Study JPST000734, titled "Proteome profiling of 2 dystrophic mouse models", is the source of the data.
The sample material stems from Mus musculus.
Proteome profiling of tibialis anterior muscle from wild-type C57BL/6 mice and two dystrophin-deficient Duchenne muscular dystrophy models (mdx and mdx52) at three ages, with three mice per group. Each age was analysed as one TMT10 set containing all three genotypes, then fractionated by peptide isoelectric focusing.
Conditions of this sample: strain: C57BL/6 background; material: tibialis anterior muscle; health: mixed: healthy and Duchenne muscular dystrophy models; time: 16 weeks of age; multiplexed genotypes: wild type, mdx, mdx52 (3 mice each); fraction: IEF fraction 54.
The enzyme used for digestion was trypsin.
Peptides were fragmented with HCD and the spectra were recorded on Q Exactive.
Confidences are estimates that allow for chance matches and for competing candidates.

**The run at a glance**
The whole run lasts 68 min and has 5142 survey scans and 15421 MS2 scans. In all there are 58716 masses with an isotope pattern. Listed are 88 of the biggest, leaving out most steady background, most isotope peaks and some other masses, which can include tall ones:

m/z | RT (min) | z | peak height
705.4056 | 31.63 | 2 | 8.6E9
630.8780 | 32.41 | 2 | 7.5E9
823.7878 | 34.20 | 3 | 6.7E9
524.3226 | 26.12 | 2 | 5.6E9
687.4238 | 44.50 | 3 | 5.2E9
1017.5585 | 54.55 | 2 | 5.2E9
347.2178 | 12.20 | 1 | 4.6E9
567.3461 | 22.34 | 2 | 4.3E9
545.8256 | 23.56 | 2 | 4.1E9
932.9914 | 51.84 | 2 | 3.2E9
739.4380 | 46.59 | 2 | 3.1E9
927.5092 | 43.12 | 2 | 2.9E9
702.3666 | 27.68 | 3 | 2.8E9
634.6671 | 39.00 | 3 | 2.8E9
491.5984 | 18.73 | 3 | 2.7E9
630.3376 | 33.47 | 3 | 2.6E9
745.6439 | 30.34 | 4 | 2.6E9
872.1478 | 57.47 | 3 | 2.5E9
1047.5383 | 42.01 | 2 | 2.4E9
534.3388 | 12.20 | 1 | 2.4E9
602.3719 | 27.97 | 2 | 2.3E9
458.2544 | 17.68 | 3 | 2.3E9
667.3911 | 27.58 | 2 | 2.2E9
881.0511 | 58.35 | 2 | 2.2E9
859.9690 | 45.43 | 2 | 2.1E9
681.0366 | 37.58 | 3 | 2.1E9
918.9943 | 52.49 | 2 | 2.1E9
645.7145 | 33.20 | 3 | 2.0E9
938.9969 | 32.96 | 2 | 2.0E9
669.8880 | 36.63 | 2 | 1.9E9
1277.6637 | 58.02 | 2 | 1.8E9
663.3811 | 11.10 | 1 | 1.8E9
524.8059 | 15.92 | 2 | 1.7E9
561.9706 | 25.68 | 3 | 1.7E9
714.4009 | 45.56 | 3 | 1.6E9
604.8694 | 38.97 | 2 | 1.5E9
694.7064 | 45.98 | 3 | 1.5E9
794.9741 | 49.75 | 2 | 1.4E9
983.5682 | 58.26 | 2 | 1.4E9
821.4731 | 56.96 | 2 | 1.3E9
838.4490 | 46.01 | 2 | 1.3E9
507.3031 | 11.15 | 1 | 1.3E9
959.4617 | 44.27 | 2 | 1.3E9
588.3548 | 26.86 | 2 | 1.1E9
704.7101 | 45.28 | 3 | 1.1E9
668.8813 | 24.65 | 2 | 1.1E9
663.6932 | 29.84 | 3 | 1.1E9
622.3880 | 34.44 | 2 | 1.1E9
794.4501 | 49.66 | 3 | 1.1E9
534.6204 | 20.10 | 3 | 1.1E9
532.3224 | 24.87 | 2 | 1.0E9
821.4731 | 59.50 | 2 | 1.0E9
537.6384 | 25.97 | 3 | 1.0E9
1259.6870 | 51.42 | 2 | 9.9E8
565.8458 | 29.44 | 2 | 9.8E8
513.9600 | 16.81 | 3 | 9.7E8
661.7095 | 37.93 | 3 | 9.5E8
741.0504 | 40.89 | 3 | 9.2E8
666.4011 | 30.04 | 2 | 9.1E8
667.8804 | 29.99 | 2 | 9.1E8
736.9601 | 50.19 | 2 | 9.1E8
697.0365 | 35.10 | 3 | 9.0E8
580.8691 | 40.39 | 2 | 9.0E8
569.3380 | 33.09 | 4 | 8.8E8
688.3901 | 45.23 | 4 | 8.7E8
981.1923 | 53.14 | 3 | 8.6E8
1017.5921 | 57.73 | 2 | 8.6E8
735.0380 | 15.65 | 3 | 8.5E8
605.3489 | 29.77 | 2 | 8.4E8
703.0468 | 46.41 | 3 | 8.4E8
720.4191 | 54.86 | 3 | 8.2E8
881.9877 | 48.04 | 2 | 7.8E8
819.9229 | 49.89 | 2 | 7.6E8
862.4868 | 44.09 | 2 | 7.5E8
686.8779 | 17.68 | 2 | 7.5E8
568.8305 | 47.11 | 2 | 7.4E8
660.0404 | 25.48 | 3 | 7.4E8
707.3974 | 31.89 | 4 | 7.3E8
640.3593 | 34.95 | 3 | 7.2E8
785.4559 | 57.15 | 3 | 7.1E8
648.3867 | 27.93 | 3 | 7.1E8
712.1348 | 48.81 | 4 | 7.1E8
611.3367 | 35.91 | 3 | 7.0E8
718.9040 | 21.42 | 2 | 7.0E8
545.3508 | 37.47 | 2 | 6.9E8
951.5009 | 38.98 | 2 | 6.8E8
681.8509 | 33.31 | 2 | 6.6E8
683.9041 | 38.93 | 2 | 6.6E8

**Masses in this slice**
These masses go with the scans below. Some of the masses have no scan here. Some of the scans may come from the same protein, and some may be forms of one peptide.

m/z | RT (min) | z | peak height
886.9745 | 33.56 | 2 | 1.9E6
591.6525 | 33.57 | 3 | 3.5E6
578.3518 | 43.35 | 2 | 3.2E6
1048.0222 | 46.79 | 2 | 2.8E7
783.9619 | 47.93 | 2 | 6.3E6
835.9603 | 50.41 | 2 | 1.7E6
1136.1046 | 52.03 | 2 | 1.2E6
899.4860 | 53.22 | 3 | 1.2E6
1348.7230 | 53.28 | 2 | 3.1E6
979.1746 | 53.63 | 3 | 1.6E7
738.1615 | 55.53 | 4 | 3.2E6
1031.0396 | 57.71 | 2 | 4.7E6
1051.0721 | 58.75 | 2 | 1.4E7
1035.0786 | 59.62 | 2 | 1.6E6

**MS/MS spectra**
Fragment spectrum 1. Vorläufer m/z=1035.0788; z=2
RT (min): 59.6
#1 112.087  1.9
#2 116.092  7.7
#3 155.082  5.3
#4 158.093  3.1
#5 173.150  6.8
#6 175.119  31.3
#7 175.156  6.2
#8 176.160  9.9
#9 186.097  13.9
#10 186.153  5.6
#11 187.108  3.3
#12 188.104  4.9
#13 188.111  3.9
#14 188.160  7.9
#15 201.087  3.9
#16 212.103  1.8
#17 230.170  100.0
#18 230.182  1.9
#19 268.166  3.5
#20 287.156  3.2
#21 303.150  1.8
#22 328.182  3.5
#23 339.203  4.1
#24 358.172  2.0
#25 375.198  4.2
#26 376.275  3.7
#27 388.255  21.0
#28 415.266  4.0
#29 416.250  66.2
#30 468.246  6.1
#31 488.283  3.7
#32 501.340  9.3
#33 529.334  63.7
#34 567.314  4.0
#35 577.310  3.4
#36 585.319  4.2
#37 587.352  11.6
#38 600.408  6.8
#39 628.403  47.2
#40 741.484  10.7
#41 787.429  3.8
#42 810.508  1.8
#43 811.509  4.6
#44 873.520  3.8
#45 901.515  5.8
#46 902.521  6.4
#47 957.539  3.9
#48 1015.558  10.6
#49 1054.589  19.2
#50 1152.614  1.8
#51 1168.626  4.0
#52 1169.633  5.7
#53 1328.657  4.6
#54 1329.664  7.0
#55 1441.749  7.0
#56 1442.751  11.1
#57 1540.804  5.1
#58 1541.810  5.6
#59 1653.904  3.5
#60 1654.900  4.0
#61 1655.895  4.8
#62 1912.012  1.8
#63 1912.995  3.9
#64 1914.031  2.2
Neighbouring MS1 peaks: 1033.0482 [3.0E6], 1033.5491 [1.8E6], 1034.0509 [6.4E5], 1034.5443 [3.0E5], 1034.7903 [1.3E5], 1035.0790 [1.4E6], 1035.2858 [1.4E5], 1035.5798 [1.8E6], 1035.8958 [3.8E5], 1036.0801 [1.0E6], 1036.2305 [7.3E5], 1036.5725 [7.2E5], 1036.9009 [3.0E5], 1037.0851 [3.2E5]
Ranked matches:
1) [+229.1629]-WLVLC[+57.0215]NPGLAEVIAER: 99%
Assigned peaks: 175.119 -> y1 +R | 375.198 -> y3 +AE | 488.283 -> y4 +I | 587.352 -> y5 +V | 787.429 -> y7 +AE | 957.539 -> y9 +GL | 1054.589 -> y10 +P | 1168.626 -> y11 +N | 1328.657 -> y12 +C[+57.0215] | 1441.749 -> y13 +L | 1540.804 -> y14 +V | 1653.904 -> y15 +L | 416.250 -> b1 +[+229.1629]-W | 529.334 -> b2 +L | 628.403 -> b3 +V | 741.484 -> b4 +L | 901.515 -> b5 +C[+57.0215] | 1015.558 -> b6 +N | 1169.633 -> b8 +PG | 158.093 -> y1-NH3 | 358.172 -> y3-NH3 | 1152.614 -> b8-NH3 | 388.255 -> a1 | 501.340 -> a2 | 600.408 -> a3 | 873.520 -> a5 | 155.082 -> int(PG) | 201.087 -> int(AE) | 212.103 -> int(NP) | 268.166 -> int(PGL) | 339.203 -> int(PGLA) | 468.246 -> int(PGLAE) | 567.314 -> int(PGLAEV) | 112.087 -> immonium R-NH3 | 230.170 -> tag ion | 902.521 -> b5 M+1 | 1329.664 -> y12 M+1 | 1442.751 -> y13 M+1 | 1541.810 -> y14 M+1 | 1654.900 -> y15 M+1 | 1655.895 -> y15 M+2

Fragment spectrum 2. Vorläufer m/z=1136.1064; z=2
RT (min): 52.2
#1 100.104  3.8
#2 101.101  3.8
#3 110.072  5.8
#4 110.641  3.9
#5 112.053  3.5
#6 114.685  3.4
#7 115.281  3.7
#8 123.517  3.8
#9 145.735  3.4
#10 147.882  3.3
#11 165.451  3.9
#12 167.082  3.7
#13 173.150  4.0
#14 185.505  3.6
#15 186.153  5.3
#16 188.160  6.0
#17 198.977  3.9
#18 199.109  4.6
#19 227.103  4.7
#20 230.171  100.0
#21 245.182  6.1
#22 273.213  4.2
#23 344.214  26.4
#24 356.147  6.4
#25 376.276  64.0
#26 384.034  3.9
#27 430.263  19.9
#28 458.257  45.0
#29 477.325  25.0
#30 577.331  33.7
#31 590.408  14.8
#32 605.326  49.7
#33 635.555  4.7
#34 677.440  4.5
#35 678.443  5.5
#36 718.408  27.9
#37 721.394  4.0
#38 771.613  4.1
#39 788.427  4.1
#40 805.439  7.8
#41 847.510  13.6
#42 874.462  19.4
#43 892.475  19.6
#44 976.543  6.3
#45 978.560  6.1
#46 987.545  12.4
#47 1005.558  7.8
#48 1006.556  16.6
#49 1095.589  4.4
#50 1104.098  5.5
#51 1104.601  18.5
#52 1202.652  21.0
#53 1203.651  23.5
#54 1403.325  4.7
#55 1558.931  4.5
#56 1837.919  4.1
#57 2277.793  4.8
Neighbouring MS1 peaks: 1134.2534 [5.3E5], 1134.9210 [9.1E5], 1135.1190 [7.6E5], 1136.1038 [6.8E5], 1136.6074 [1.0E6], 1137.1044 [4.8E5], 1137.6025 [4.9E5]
Ranked matches:
1) [+229.1629]-NNFLSSLPEEM[+15.9949]SSLTK[+229.1629]: 99%
Assigned peaks: 376.276 -> y1 +K[+229.1629] | 477.325 -> y2 +T | 590.408 -> y3 +L | 677.440 -> y4 +S | 344.214 -> b1 +[+229.1629]-N | 458.257 -> b2 +N | 605.326 -> b3 +F | 718.408 -> b4 +L | 805.439 -> b5 +S | 892.475 -> b6 +S | 1005.558 -> b7 +L | 847.510 -> y6-CH4SO | 1202.652 -> y9-CH4SO | 874.462 -> b6-H2O | 987.545 -> b7-H2O | 430.263 -> a2 | 577.331 -> a3 | 1104.098 -> precursor-CH4SO 2+ | 199.109 -> int(PE-CO) | 227.103 -> int(PE) | 356.147 -> int(PEE) | 230.171 -> tag ion | 1203.651 -> y9-CH4SO M+1

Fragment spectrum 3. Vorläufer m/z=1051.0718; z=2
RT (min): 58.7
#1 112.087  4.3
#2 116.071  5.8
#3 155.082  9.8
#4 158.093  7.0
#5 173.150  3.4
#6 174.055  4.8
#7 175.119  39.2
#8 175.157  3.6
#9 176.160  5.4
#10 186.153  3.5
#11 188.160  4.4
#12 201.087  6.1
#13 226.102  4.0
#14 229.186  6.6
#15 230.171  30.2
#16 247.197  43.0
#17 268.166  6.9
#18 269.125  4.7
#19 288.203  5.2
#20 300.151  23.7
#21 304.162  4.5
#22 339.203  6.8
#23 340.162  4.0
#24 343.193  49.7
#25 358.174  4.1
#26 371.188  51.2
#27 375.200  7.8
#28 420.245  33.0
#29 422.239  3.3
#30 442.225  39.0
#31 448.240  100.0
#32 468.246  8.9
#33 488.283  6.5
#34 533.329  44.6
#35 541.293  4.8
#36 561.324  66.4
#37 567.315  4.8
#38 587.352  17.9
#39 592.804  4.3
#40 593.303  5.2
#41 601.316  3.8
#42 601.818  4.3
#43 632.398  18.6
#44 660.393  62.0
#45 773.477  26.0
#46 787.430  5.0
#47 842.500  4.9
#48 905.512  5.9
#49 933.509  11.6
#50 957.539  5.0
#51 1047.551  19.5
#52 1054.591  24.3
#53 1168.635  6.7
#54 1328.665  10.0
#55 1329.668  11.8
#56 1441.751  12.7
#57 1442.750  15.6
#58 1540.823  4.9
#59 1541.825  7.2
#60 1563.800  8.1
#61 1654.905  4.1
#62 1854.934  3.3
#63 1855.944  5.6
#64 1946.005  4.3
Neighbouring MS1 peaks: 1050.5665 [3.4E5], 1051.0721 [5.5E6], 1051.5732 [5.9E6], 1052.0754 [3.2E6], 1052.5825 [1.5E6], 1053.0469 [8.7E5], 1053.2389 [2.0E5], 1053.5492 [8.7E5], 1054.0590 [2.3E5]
Relative to scan 1, this peptide measures about 31.99 Da heavier. Recurring here: that scan's y5, y7, y9, y10, y11, y12, y13 and y14. Shifted by that mass: scan 1's b1 to 448.240, b2 to 561.324, b3 to 660.393, b4 to 773.477, b5 to 933.509.
Ranked matches:
1) [+229.1629]-W[+31.9898]LVLC[+57.0215]NPGLAEVIAER: 90%
Assigned peaks: 175.119 -> y1 +R | 304.162 -> y2 +E | 375.200 -> y3 +A | 488.283 -> y4 +I | 587.352 -> y5 +V | 787.430 -> y7 +AE | 957.539 -> y9 +GL | 1054.591 -> y10 +P | 1168.635 -> y11 +N | 1328.665 -> y12 +C[+57.0215] | 1441.751 -> y13 +L | 1540.823 -> y14 +V | 448.240 -> b1 +[+229.1629]-W[+31.9898] | 561.324 -> b2 +L | 660.393 -> b3 +V | 773.477 -> b4 +L | 933.509 -> b5 +C[+57.0215] | 1047.551 -> b6 +N | 158.093 -> y1-NH3 | 358.174 -> y3-NH3 | 420.245 -> a1 | 533.329 -> a2 | 632.398 -> a3 | 905.512 -> a5 | 155.082 -> int(PG) | 201.087 -> int(AE) | 268.166 -> int(PGL) | 269.125 -> int(NPG) | 339.203 -> int(PGLA) | 468.246 -> int(PGLAE) | 567.315 -> int(PGLAEV) | 112.087 -> immonium R-NH3 | 230.171 -> tag ion | 1329.668 -> y12 M+1 | 1442.750 -> y13 M+1 | 1541.825 -> y14 M+1

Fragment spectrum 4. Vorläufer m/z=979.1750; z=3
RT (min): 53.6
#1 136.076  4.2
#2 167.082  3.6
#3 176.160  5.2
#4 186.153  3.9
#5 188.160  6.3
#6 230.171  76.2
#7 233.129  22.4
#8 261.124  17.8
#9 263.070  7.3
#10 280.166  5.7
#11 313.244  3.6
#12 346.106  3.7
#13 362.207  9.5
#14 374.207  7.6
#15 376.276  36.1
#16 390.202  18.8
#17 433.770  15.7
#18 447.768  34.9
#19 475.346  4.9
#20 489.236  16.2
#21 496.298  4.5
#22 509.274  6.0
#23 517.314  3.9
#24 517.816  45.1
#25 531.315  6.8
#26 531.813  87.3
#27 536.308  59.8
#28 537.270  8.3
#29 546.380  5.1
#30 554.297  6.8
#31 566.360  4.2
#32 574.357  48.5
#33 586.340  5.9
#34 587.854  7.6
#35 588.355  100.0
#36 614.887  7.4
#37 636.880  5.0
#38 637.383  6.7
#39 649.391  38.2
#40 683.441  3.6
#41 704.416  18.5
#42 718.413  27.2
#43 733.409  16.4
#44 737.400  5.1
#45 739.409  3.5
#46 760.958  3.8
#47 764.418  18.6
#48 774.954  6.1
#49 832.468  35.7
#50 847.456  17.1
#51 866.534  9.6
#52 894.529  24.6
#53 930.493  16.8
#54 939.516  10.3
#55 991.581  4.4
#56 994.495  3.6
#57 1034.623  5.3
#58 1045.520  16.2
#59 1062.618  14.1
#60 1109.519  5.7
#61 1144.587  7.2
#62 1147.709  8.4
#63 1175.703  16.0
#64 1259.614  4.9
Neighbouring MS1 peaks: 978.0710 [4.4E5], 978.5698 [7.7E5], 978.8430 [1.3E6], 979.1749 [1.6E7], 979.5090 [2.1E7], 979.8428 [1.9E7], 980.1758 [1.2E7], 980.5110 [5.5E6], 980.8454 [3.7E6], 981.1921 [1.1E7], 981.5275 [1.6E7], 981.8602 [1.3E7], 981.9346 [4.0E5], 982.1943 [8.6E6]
Ranked matches:
1) [+229.1629]-C[+57.0215]FK[+229.1629]PALPYLDVDM[+15.9949]M[+15.9949]DIC[+57.0215]K[+229.1629]: 99%
Assigned peaks: 376.276 -> y1 +K[+229.1629] | 536.308 -> y2 +C[+57.0215] | 649.391 -> y3 +I | 764.418 -> y4 +D | 390.202 -> b1 +[+229.1629]-C[+57.0215] | 537.270 -> b2 +F | 894.529 -> b3 +K[+229.1629] | 447.768 -> b3 2+ | 991.581 -> b4 +P | 496.298 -> b4 2+ | 1062.618 -> b5 +A | 531.813 -> b5 2+ | 1175.703 -> b6 +L | 588.355 -> b6 2+ | 636.880 -> b7 2+ +P | 718.413 -> b8 2+ +Y | 774.954 -> b9 2+ +L | 832.468 -> b10 2+ +D | 939.516 -> b12 2+ +VD | 847.456 -> y5-CH4SO | 994.495 -> y6-CH4SO | 1109.519 -> y7-CH4SO | 362.207 -> a1 | 509.274 -> a2 | 866.534 -> a3 | 1034.623 -> a5 | 1147.709 -> a6 | 233.129 -> int(PY-CO) | 261.124 -> int(PY) | 263.070 -> int(DM[+15.9949]) | 374.207 -> int(LPY) | 489.236 -> int(PYLD) | 136.076 -> immonium Y | 230.171 -> tag ion | 637.383 -> b7 2+ M+1

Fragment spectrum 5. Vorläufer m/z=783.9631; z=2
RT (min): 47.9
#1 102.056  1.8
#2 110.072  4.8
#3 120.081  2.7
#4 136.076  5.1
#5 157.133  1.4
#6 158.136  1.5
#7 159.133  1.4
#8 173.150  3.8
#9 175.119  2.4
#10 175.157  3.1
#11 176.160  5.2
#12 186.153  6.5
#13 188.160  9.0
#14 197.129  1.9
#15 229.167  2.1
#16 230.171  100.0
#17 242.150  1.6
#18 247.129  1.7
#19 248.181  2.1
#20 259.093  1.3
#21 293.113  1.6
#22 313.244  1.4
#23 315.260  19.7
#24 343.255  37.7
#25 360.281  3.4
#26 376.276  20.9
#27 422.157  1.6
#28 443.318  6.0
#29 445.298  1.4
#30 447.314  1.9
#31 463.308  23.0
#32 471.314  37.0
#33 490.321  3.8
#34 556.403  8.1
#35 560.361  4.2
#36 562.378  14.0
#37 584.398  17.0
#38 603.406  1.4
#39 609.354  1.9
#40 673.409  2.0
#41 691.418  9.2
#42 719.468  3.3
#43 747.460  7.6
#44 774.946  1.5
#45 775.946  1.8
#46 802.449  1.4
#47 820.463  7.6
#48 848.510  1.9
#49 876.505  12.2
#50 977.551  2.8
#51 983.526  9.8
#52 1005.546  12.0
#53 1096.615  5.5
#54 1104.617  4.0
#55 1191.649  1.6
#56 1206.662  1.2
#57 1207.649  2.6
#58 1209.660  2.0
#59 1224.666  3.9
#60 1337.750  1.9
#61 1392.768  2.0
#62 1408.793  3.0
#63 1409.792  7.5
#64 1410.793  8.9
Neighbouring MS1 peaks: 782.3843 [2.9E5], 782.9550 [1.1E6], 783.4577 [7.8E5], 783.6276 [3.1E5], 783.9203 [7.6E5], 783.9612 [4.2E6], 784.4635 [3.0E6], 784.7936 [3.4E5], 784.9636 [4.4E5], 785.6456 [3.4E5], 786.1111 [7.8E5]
Ranked matches:
1) [+229.1629]-LQLYEEVSK[+229.1629]: 99%
Assigned peaks: 376.276 -> y1 +K[+229.1629] | 463.308 -> y2 +S | 562.378 -> y3 +V | 691.418 -> y4 +E | 820.463 -> y5 +E | 983.526 -> y6 +Y | 1096.615 -> y7 +L | 1224.666 -> y8 +Q | 343.255 -> b1 +[+229.1629]-L | 471.314 -> b2 +Q | 584.398 -> b3 +L | 747.460 -> b4 +Y | 876.505 -> b5 +E | 1005.546 -> b6 +E | 1104.617 -> b7 +V | 1191.649 -> b8 +S | 445.298 -> y2-H2O | 673.409 -> y4-H2O | 802.449 -> y5-H2O | 1206.662 -> y8-H2O | 1207.649 -> y8-NH3 | 315.260 -> a1 | 443.318 -> a2 | 556.403 -> a3 | 719.468 -> a4 | 848.510 -> a5 | 977.551 -> a6 | 242.150 -> int(QL) | 259.093 -> int(EE) | 293.113 -> int(YE) | 422.157 -> int(YEE) | 102.056 -> immonium E | 136.076 -> immonium Y | 230.171 -> tag ion

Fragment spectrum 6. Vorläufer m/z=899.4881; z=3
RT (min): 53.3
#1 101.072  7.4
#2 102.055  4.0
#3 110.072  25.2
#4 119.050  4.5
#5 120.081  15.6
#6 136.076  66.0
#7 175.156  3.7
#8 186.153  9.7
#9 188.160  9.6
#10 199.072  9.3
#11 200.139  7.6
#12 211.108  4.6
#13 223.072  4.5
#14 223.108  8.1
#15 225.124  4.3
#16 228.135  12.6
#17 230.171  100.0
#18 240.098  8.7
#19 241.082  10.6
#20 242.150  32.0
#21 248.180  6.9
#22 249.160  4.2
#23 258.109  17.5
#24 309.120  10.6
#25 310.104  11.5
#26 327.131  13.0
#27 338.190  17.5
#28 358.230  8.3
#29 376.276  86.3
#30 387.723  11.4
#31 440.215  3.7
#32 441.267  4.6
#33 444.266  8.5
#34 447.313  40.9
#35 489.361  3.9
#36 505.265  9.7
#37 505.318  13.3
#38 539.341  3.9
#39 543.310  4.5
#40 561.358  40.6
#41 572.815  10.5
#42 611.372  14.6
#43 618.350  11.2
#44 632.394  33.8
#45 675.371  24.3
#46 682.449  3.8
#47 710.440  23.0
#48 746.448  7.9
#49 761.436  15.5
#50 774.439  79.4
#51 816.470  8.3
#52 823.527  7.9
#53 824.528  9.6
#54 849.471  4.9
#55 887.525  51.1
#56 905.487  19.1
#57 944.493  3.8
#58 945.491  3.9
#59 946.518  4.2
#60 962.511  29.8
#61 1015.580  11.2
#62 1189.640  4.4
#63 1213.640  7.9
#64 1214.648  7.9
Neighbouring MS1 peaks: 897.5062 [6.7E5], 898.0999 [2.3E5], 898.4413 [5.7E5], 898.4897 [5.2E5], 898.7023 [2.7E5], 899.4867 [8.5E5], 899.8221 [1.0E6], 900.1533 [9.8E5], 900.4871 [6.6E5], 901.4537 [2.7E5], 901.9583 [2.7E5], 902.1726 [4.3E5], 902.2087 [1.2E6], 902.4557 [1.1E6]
Ranked matches:
1) [+229.1629]-QM[+15.9949]IGVLQESYLNLGGSEANAK[+229.1629]: 99%
Assigned peaks: 376.276 -> y1 +K[+229.1629] | 447.313 -> y2 +A | 561.358 -> y3 +N | 632.394 -> y4 +A | 761.436 -> y5 +E | 905.487 -> y7 +GS | 962.511 -> y8 +G | 1189.640 -> y10 +NL | 358.230 -> b1 +[+229.1629]-Q | 505.265 -> b2 +M[+15.9949] | 618.350 -> b3 +I | 675.371 -> b4 +G | 774.439 -> b5 +V | 887.525 -> b6 +L | 1015.580 -> b7 +Q | 944.493 -> y8-H2O | 945.491 -> y8-NH3 | 441.267 -> b2-CH4SO | 611.372 -> b4-CH4SO | 710.440 -> b5-CH4SO | 823.527 -> b6-CH4SO | 1213.640 -> b9-H2O | 746.448 -> a5 | 200.139 -> int(LN-CO) | 228.135 -> int(LN) | 240.098 -> int(QE-H2O) | 242.150 -> int(LQ) | 258.109 -> int(QE) | 101.072 -> immonium Q | 102.055 -> immonium E | 136.076 -> immonium Y | 230.171 -> tag ion | 1214.648 -> b9-H2O M+1

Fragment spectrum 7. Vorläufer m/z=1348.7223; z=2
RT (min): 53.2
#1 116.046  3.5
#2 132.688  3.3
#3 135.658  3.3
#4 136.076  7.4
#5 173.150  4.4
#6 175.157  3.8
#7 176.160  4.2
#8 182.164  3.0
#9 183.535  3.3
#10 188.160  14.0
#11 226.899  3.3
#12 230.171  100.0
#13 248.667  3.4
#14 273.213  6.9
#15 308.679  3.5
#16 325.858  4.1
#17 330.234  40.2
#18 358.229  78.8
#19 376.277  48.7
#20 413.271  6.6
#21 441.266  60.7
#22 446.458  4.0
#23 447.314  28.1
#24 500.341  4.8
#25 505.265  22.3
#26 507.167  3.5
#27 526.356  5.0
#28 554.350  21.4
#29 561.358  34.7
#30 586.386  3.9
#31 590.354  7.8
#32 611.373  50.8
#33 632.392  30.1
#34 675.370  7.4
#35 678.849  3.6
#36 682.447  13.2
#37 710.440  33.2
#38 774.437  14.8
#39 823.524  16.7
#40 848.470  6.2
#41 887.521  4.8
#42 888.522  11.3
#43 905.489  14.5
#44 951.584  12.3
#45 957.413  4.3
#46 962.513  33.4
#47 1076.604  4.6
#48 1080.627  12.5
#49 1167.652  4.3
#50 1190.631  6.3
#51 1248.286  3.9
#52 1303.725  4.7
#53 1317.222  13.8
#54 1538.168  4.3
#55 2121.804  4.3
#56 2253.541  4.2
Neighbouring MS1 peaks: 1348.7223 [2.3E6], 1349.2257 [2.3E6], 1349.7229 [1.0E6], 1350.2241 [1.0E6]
Same neutral mass as scan 6, at another charge and at about the same time. The peaks in common include scan 6's b5, b6, y1, y2, y3, y4, y7 and y8.
Ranked matches:
1) [+229.1629]-QM[+15.9949]IGVLQESYLNLGGSEANAK[+229.1629]: 99%
Assigned peaks: 376.277 -> y1 +K[+229.1629] | 447.314 -> y2 +A | 561.358 -> y3 +N | 632.392 -> y4 +A | 848.470 -> y6 +SE | 905.489 -> y7 +G | 962.513 -> y8 +G | 358.229 -> b1 +[+229.1629]-Q | 505.265 -> b2 +M[+15.9949] | 675.370 -> b4 +IG | 774.437 -> b5 +V | 887.521 -> b6 +L | 441.266 -> b2-CH4SO | 554.350 -> b3-CH4SO | 611.373 -> b4-CH4SO | 710.440 -> b5-CH4SO | 823.524 -> b6-CH4SO | 951.584 -> b7-CH4SO | 1080.627 -> b8-CH4SO | 1167.652 -> b9-CH4SO | 330.234 -> a1 | 590.354 -> a3 | 136.076 -> immonium Y | 230.171 -> tag ion

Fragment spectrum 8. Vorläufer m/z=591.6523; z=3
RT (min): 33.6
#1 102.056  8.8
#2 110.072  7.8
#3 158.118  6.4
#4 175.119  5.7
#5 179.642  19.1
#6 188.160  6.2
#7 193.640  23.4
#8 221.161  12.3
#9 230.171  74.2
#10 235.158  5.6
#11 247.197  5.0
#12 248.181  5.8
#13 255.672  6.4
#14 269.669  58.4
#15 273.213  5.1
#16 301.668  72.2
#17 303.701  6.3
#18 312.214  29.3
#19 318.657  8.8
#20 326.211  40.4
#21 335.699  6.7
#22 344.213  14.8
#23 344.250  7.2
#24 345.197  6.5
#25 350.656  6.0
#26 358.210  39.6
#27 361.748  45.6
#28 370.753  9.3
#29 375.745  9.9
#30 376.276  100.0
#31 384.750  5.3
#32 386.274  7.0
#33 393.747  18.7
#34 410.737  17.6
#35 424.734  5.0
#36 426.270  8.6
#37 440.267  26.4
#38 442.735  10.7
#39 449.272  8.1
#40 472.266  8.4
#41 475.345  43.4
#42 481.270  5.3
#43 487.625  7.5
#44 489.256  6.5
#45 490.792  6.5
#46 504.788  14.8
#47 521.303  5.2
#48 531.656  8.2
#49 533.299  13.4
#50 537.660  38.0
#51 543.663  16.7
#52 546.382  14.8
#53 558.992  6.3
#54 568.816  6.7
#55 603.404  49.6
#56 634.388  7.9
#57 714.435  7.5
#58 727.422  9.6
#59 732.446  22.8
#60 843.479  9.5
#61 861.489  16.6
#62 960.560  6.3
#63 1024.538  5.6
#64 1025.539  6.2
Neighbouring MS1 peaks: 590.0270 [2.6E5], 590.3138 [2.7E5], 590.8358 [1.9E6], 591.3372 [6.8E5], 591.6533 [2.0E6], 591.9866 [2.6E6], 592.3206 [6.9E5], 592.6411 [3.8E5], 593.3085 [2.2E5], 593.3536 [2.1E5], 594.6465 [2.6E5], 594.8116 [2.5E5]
Ranked matches:
1) [+229.1629]-RM[+15.9949]S[+79.9663]LVEEGAVK[+229.1629]: 99%
Assigned peaks: 376.276 -> y1 +K[+229.1629] | 475.345 -> y2 +V | 546.382 -> y3 +A | 603.404 -> y4 +G | 732.446 -> y5 +E | 861.489 -> y6 +E | 960.560 -> y7 +V | 386.274 -> b1 +[+229.1629]-R | 193.640 -> b1 2+ | 350.656 -> b3 2+ +M[+15.9949]S[+79.9663] | 714.435 -> y5-H2O | 843.479 -> y6-H2O | 301.668 -> b3-H3PO4 2+ | 358.210 -> b4-H3PO4 2+ | 472.266 -> b6-H3PO4 2+ | 558.992 -> precursor-H3PO4 3+ | 102.056 -> immonium E | 230.171 -> tag ion

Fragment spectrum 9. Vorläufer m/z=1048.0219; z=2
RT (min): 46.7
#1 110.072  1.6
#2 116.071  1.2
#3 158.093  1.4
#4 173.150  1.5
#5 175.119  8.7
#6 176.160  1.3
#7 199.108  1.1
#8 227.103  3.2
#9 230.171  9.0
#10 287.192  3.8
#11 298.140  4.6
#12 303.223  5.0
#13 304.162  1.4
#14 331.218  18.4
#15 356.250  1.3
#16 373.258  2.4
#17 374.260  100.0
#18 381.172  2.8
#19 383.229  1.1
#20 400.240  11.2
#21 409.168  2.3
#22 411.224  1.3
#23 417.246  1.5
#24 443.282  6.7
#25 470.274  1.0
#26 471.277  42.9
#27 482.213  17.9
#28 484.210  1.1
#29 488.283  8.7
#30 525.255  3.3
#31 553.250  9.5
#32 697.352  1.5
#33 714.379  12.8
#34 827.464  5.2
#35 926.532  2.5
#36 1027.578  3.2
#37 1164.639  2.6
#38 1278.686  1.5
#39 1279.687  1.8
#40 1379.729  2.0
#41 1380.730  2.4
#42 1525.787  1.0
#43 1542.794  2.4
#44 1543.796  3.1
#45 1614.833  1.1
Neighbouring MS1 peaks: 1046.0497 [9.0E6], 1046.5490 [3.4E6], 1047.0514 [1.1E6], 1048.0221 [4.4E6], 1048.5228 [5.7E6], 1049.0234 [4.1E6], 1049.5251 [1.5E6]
Ranked matches:
1) [+229.1629]-TC[+47.9847]AYTNHTVLPEALER: 90%
Assigned peaks: 175.119 -> y1 +R | 304.162 -> y2 +E | 417.246 -> y3 +L | 488.283 -> y4 +A | 714.379 -> y6 +PE | 827.464 -> y7 +L | 926.532 -> y8 +V | 1027.578 -> y9 +T | 1164.639 -> y10 +H | 1278.686 -> y11 +N | 1379.729 -> y12 +T | 1542.794 -> y13 +Y | 331.218 -> b1 +[+229.1629]-T | 482.213 -> b2 +C[+47.9847] | 553.250 -> b3 +A | 158.093 -> y1-NH3 | 470.274 -> y4-H2O | 697.352 -> y6-NH3 | 303.223 -> a1 | 525.255 -> a3 | 298.140 -> int(PEA) | 411.224 -> int(LPEA) | 110.072 -> immonium H | 230.171 -> tag ion | 1279.687 -> y11 M+1 | 1380.730 -> y12 M+1 | 1543.796 -> y13 M+1

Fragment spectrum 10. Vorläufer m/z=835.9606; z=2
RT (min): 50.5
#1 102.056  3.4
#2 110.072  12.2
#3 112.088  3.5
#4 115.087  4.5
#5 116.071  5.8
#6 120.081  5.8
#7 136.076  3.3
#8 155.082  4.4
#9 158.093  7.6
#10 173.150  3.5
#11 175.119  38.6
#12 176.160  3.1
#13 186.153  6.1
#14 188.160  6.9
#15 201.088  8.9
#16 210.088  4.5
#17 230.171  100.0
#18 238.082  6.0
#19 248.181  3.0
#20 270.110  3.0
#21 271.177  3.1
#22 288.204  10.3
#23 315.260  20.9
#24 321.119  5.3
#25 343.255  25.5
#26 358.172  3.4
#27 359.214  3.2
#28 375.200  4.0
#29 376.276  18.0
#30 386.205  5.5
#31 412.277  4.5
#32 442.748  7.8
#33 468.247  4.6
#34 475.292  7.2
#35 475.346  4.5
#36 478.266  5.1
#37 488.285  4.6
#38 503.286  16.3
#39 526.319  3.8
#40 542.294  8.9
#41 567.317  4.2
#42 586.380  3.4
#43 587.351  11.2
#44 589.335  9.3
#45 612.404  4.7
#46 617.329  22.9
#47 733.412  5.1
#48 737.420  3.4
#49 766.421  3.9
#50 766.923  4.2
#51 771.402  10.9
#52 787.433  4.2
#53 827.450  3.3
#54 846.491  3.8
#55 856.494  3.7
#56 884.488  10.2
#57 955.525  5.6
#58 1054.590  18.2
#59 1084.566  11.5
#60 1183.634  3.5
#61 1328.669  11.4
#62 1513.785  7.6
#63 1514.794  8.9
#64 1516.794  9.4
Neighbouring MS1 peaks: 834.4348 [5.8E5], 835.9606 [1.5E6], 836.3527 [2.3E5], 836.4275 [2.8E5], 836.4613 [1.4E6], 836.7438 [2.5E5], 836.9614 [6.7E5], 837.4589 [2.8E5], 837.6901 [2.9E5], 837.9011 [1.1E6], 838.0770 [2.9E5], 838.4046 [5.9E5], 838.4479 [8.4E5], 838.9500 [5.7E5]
Relative to scan 1, this peptide measures about 398.24 Da lighter. Shared peaks include that scan's y1, y3, y4, y5, y7, y10 and y12. Moved by the same mass: that scan's b4 to 343.255 (b1 here), b5 to 503.286 (b2 here), b6 to 617.329 (b3 here), b8 to 771.402 (b5 here).
Ranked matches:
1) [+229.1629]-LC[+57.0215]NPGLAEVIAER: 99%
Assigned peaks: 175.119 -> y1 +R | 375.200 -> y3 +AE | 488.285 -> y4 +I | 587.351 -> y5 +V | 787.433 -> y7 +AE | 1054.590 -> y10 +PGL | 1328.669 -> y12 +C[+57.0215]N | 343.255 -> b1 +[+229.1629]-L | 503.286 -> b2 +C[+57.0215] | 617.329 -> b3 +N | 771.402 -> b5 +PG | 884.488 -> b6 +L | 955.525 -> b7 +A | 1084.566 -> b8 +E | 1183.634 -> b9 +V | 158.093 -> y1-NH3 | 358.172 -> y3-NH3 | 315.260 -> a1 | 475.292 -> a2 | 589.335 -> a3 | 856.494 -> a6 | 827.450 -> precursor-NH3 2+ | 155.082 -> int(PG) | 201.088 -> int(AE) | 468.247 -> int(PGLAE) | 567.317 -> int(PGLAEV) | 102.056 -> immonium E | 112.088 -> immonium R-NH3 | 230.171 -> tag ion

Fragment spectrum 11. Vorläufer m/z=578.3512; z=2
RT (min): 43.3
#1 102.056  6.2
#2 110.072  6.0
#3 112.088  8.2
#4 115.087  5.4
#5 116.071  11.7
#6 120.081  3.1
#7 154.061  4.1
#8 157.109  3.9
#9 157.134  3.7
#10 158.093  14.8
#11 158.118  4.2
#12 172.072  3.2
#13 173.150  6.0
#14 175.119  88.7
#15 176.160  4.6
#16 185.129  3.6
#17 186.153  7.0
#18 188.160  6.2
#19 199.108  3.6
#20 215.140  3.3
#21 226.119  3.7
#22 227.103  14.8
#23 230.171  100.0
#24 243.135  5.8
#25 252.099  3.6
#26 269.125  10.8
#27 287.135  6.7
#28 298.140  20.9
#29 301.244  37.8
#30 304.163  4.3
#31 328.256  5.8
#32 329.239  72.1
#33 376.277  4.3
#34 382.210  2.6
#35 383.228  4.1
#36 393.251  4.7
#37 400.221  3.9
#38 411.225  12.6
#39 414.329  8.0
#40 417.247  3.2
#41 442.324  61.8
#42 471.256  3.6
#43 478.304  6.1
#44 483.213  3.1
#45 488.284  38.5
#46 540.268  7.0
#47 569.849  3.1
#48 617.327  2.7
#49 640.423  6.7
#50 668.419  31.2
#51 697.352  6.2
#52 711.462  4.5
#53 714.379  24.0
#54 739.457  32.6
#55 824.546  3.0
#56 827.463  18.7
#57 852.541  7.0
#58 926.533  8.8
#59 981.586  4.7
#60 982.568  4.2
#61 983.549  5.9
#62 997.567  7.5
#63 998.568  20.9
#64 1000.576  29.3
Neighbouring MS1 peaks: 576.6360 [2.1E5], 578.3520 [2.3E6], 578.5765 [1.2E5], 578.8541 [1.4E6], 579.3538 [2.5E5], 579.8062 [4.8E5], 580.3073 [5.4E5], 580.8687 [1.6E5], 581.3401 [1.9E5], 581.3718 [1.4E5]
Against scan 9, the neutral mass is about 939.34 Da lighter. The peaks in common include that scan's y1, y2, y3, y4, y6 and y7.
Ranked matches:
1) [+229.1629]-VLPEALER: 99%
Assigned peaks: 175.119 -> y1 +R | 304.163 -> y2 +E | 417.247 -> y3 +L | 488.284 -> y4 +A | 617.327 -> y5 +E | 714.379 -> y6 +P | 827.463 -> y7 +L | 329.239 -> b1 +[+229.1629]-V | 442.324 -> b2 +L | 668.419 -> b4 +PE | 739.457 -> b5 +A | 852.541 -> b6 +L | 981.586 -> b7 +E | 157.109 -> y1-H2O | 158.093 -> y1-NH3 | 287.135 -> y2-NH3 | 400.221 -> y3-NH3 | 471.256 -> y4-NH3 | 697.352 -> y6-NH3 | 301.244 -> a1 | 414.329 -> a2 | 640.423 -> a4 | 711.462 -> a5 | 824.546 -> a6 | 157.134 -> int(AL-CO) | 185.129 -> int(AL) | 199.108 -> int(PE-CO) | 215.140 -> int(LE-CO) | 227.103 -> int(PE) | 243.135 -> int(LE) | 298.140 -> int(PEA) | 411.225 -> int(LPEA) | 540.268 -> int(PEALE) | 102.056 -> immonium E | 112.088 -> immonium R-NH3 | 230.171 -> tag ion

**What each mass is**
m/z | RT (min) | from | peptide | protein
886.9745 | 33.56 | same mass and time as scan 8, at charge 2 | [+229.1629]-RM[+15.9949]S[+79.9663]LVEEGAVK[+229.1629] | Pygm
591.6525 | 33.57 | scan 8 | [+229.1629]-RM[+15.9949]S[+79.9663]LVEEGAVK[+229.1629] | Pygm
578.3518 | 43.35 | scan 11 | [+229.1629]-VLPEALER | Pygm (or a close relative)
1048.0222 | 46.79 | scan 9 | [+229.1629]-TC[+47.9847]AYTNHTVLPEALER | Pygm (or a close relative)
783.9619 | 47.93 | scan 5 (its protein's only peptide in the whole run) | [+229.1629]-LQLYEEVSK[+229.1629] | Naa16 (rests on one peptide)
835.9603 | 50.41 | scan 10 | [+229.1629]-LC[+57.0215]NPGLAEVIAER | Pygm
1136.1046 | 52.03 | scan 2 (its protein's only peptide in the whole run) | [+229.1629]-NNFLSSLPEEM[+15.9949]SSLTK[+229.1629] | Lrrc40 (rests on one peptide)
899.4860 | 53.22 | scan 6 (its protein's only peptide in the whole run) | [+229.1629]-QM[+15.9949]IGVLQESYLNLGGSEANAK[+229.1629] | Mterf2 (rests on one peptide)
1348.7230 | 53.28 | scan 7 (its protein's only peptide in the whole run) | [+229.1629]-QM[+15.9949]IGVLQESYLNLGGSEANAK[+229.1629] | Mterf2 (rests on one peptide)
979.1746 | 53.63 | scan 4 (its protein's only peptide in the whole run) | [+229.1629]-C[+57.0215]FK[+229.1629]PALPYLDVDM[+15.9949]M[+15.9949]DIC[+57.0215]K[+229.1629] | Cops3 (rests on one peptide)
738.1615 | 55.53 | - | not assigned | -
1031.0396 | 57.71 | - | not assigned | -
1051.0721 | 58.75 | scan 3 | [+229.1629]-W[+31.9898]LVLC[+57.0215]NPGLAEVIAER | Pygm
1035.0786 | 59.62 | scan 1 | [+229.1629]-WLVLC[+57.0215]NPGLAEVIAER | Pygm

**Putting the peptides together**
- Scans 1, 3, 8, 9, 10 and 11: 5 peptides of Glycogen phosphorylase, muscle form (Pygm, Q9WUB3). These scans cover residues 372-387, 428-438 and 492-507 of its 842 residues. 2 of the peptides could also come from a close relative.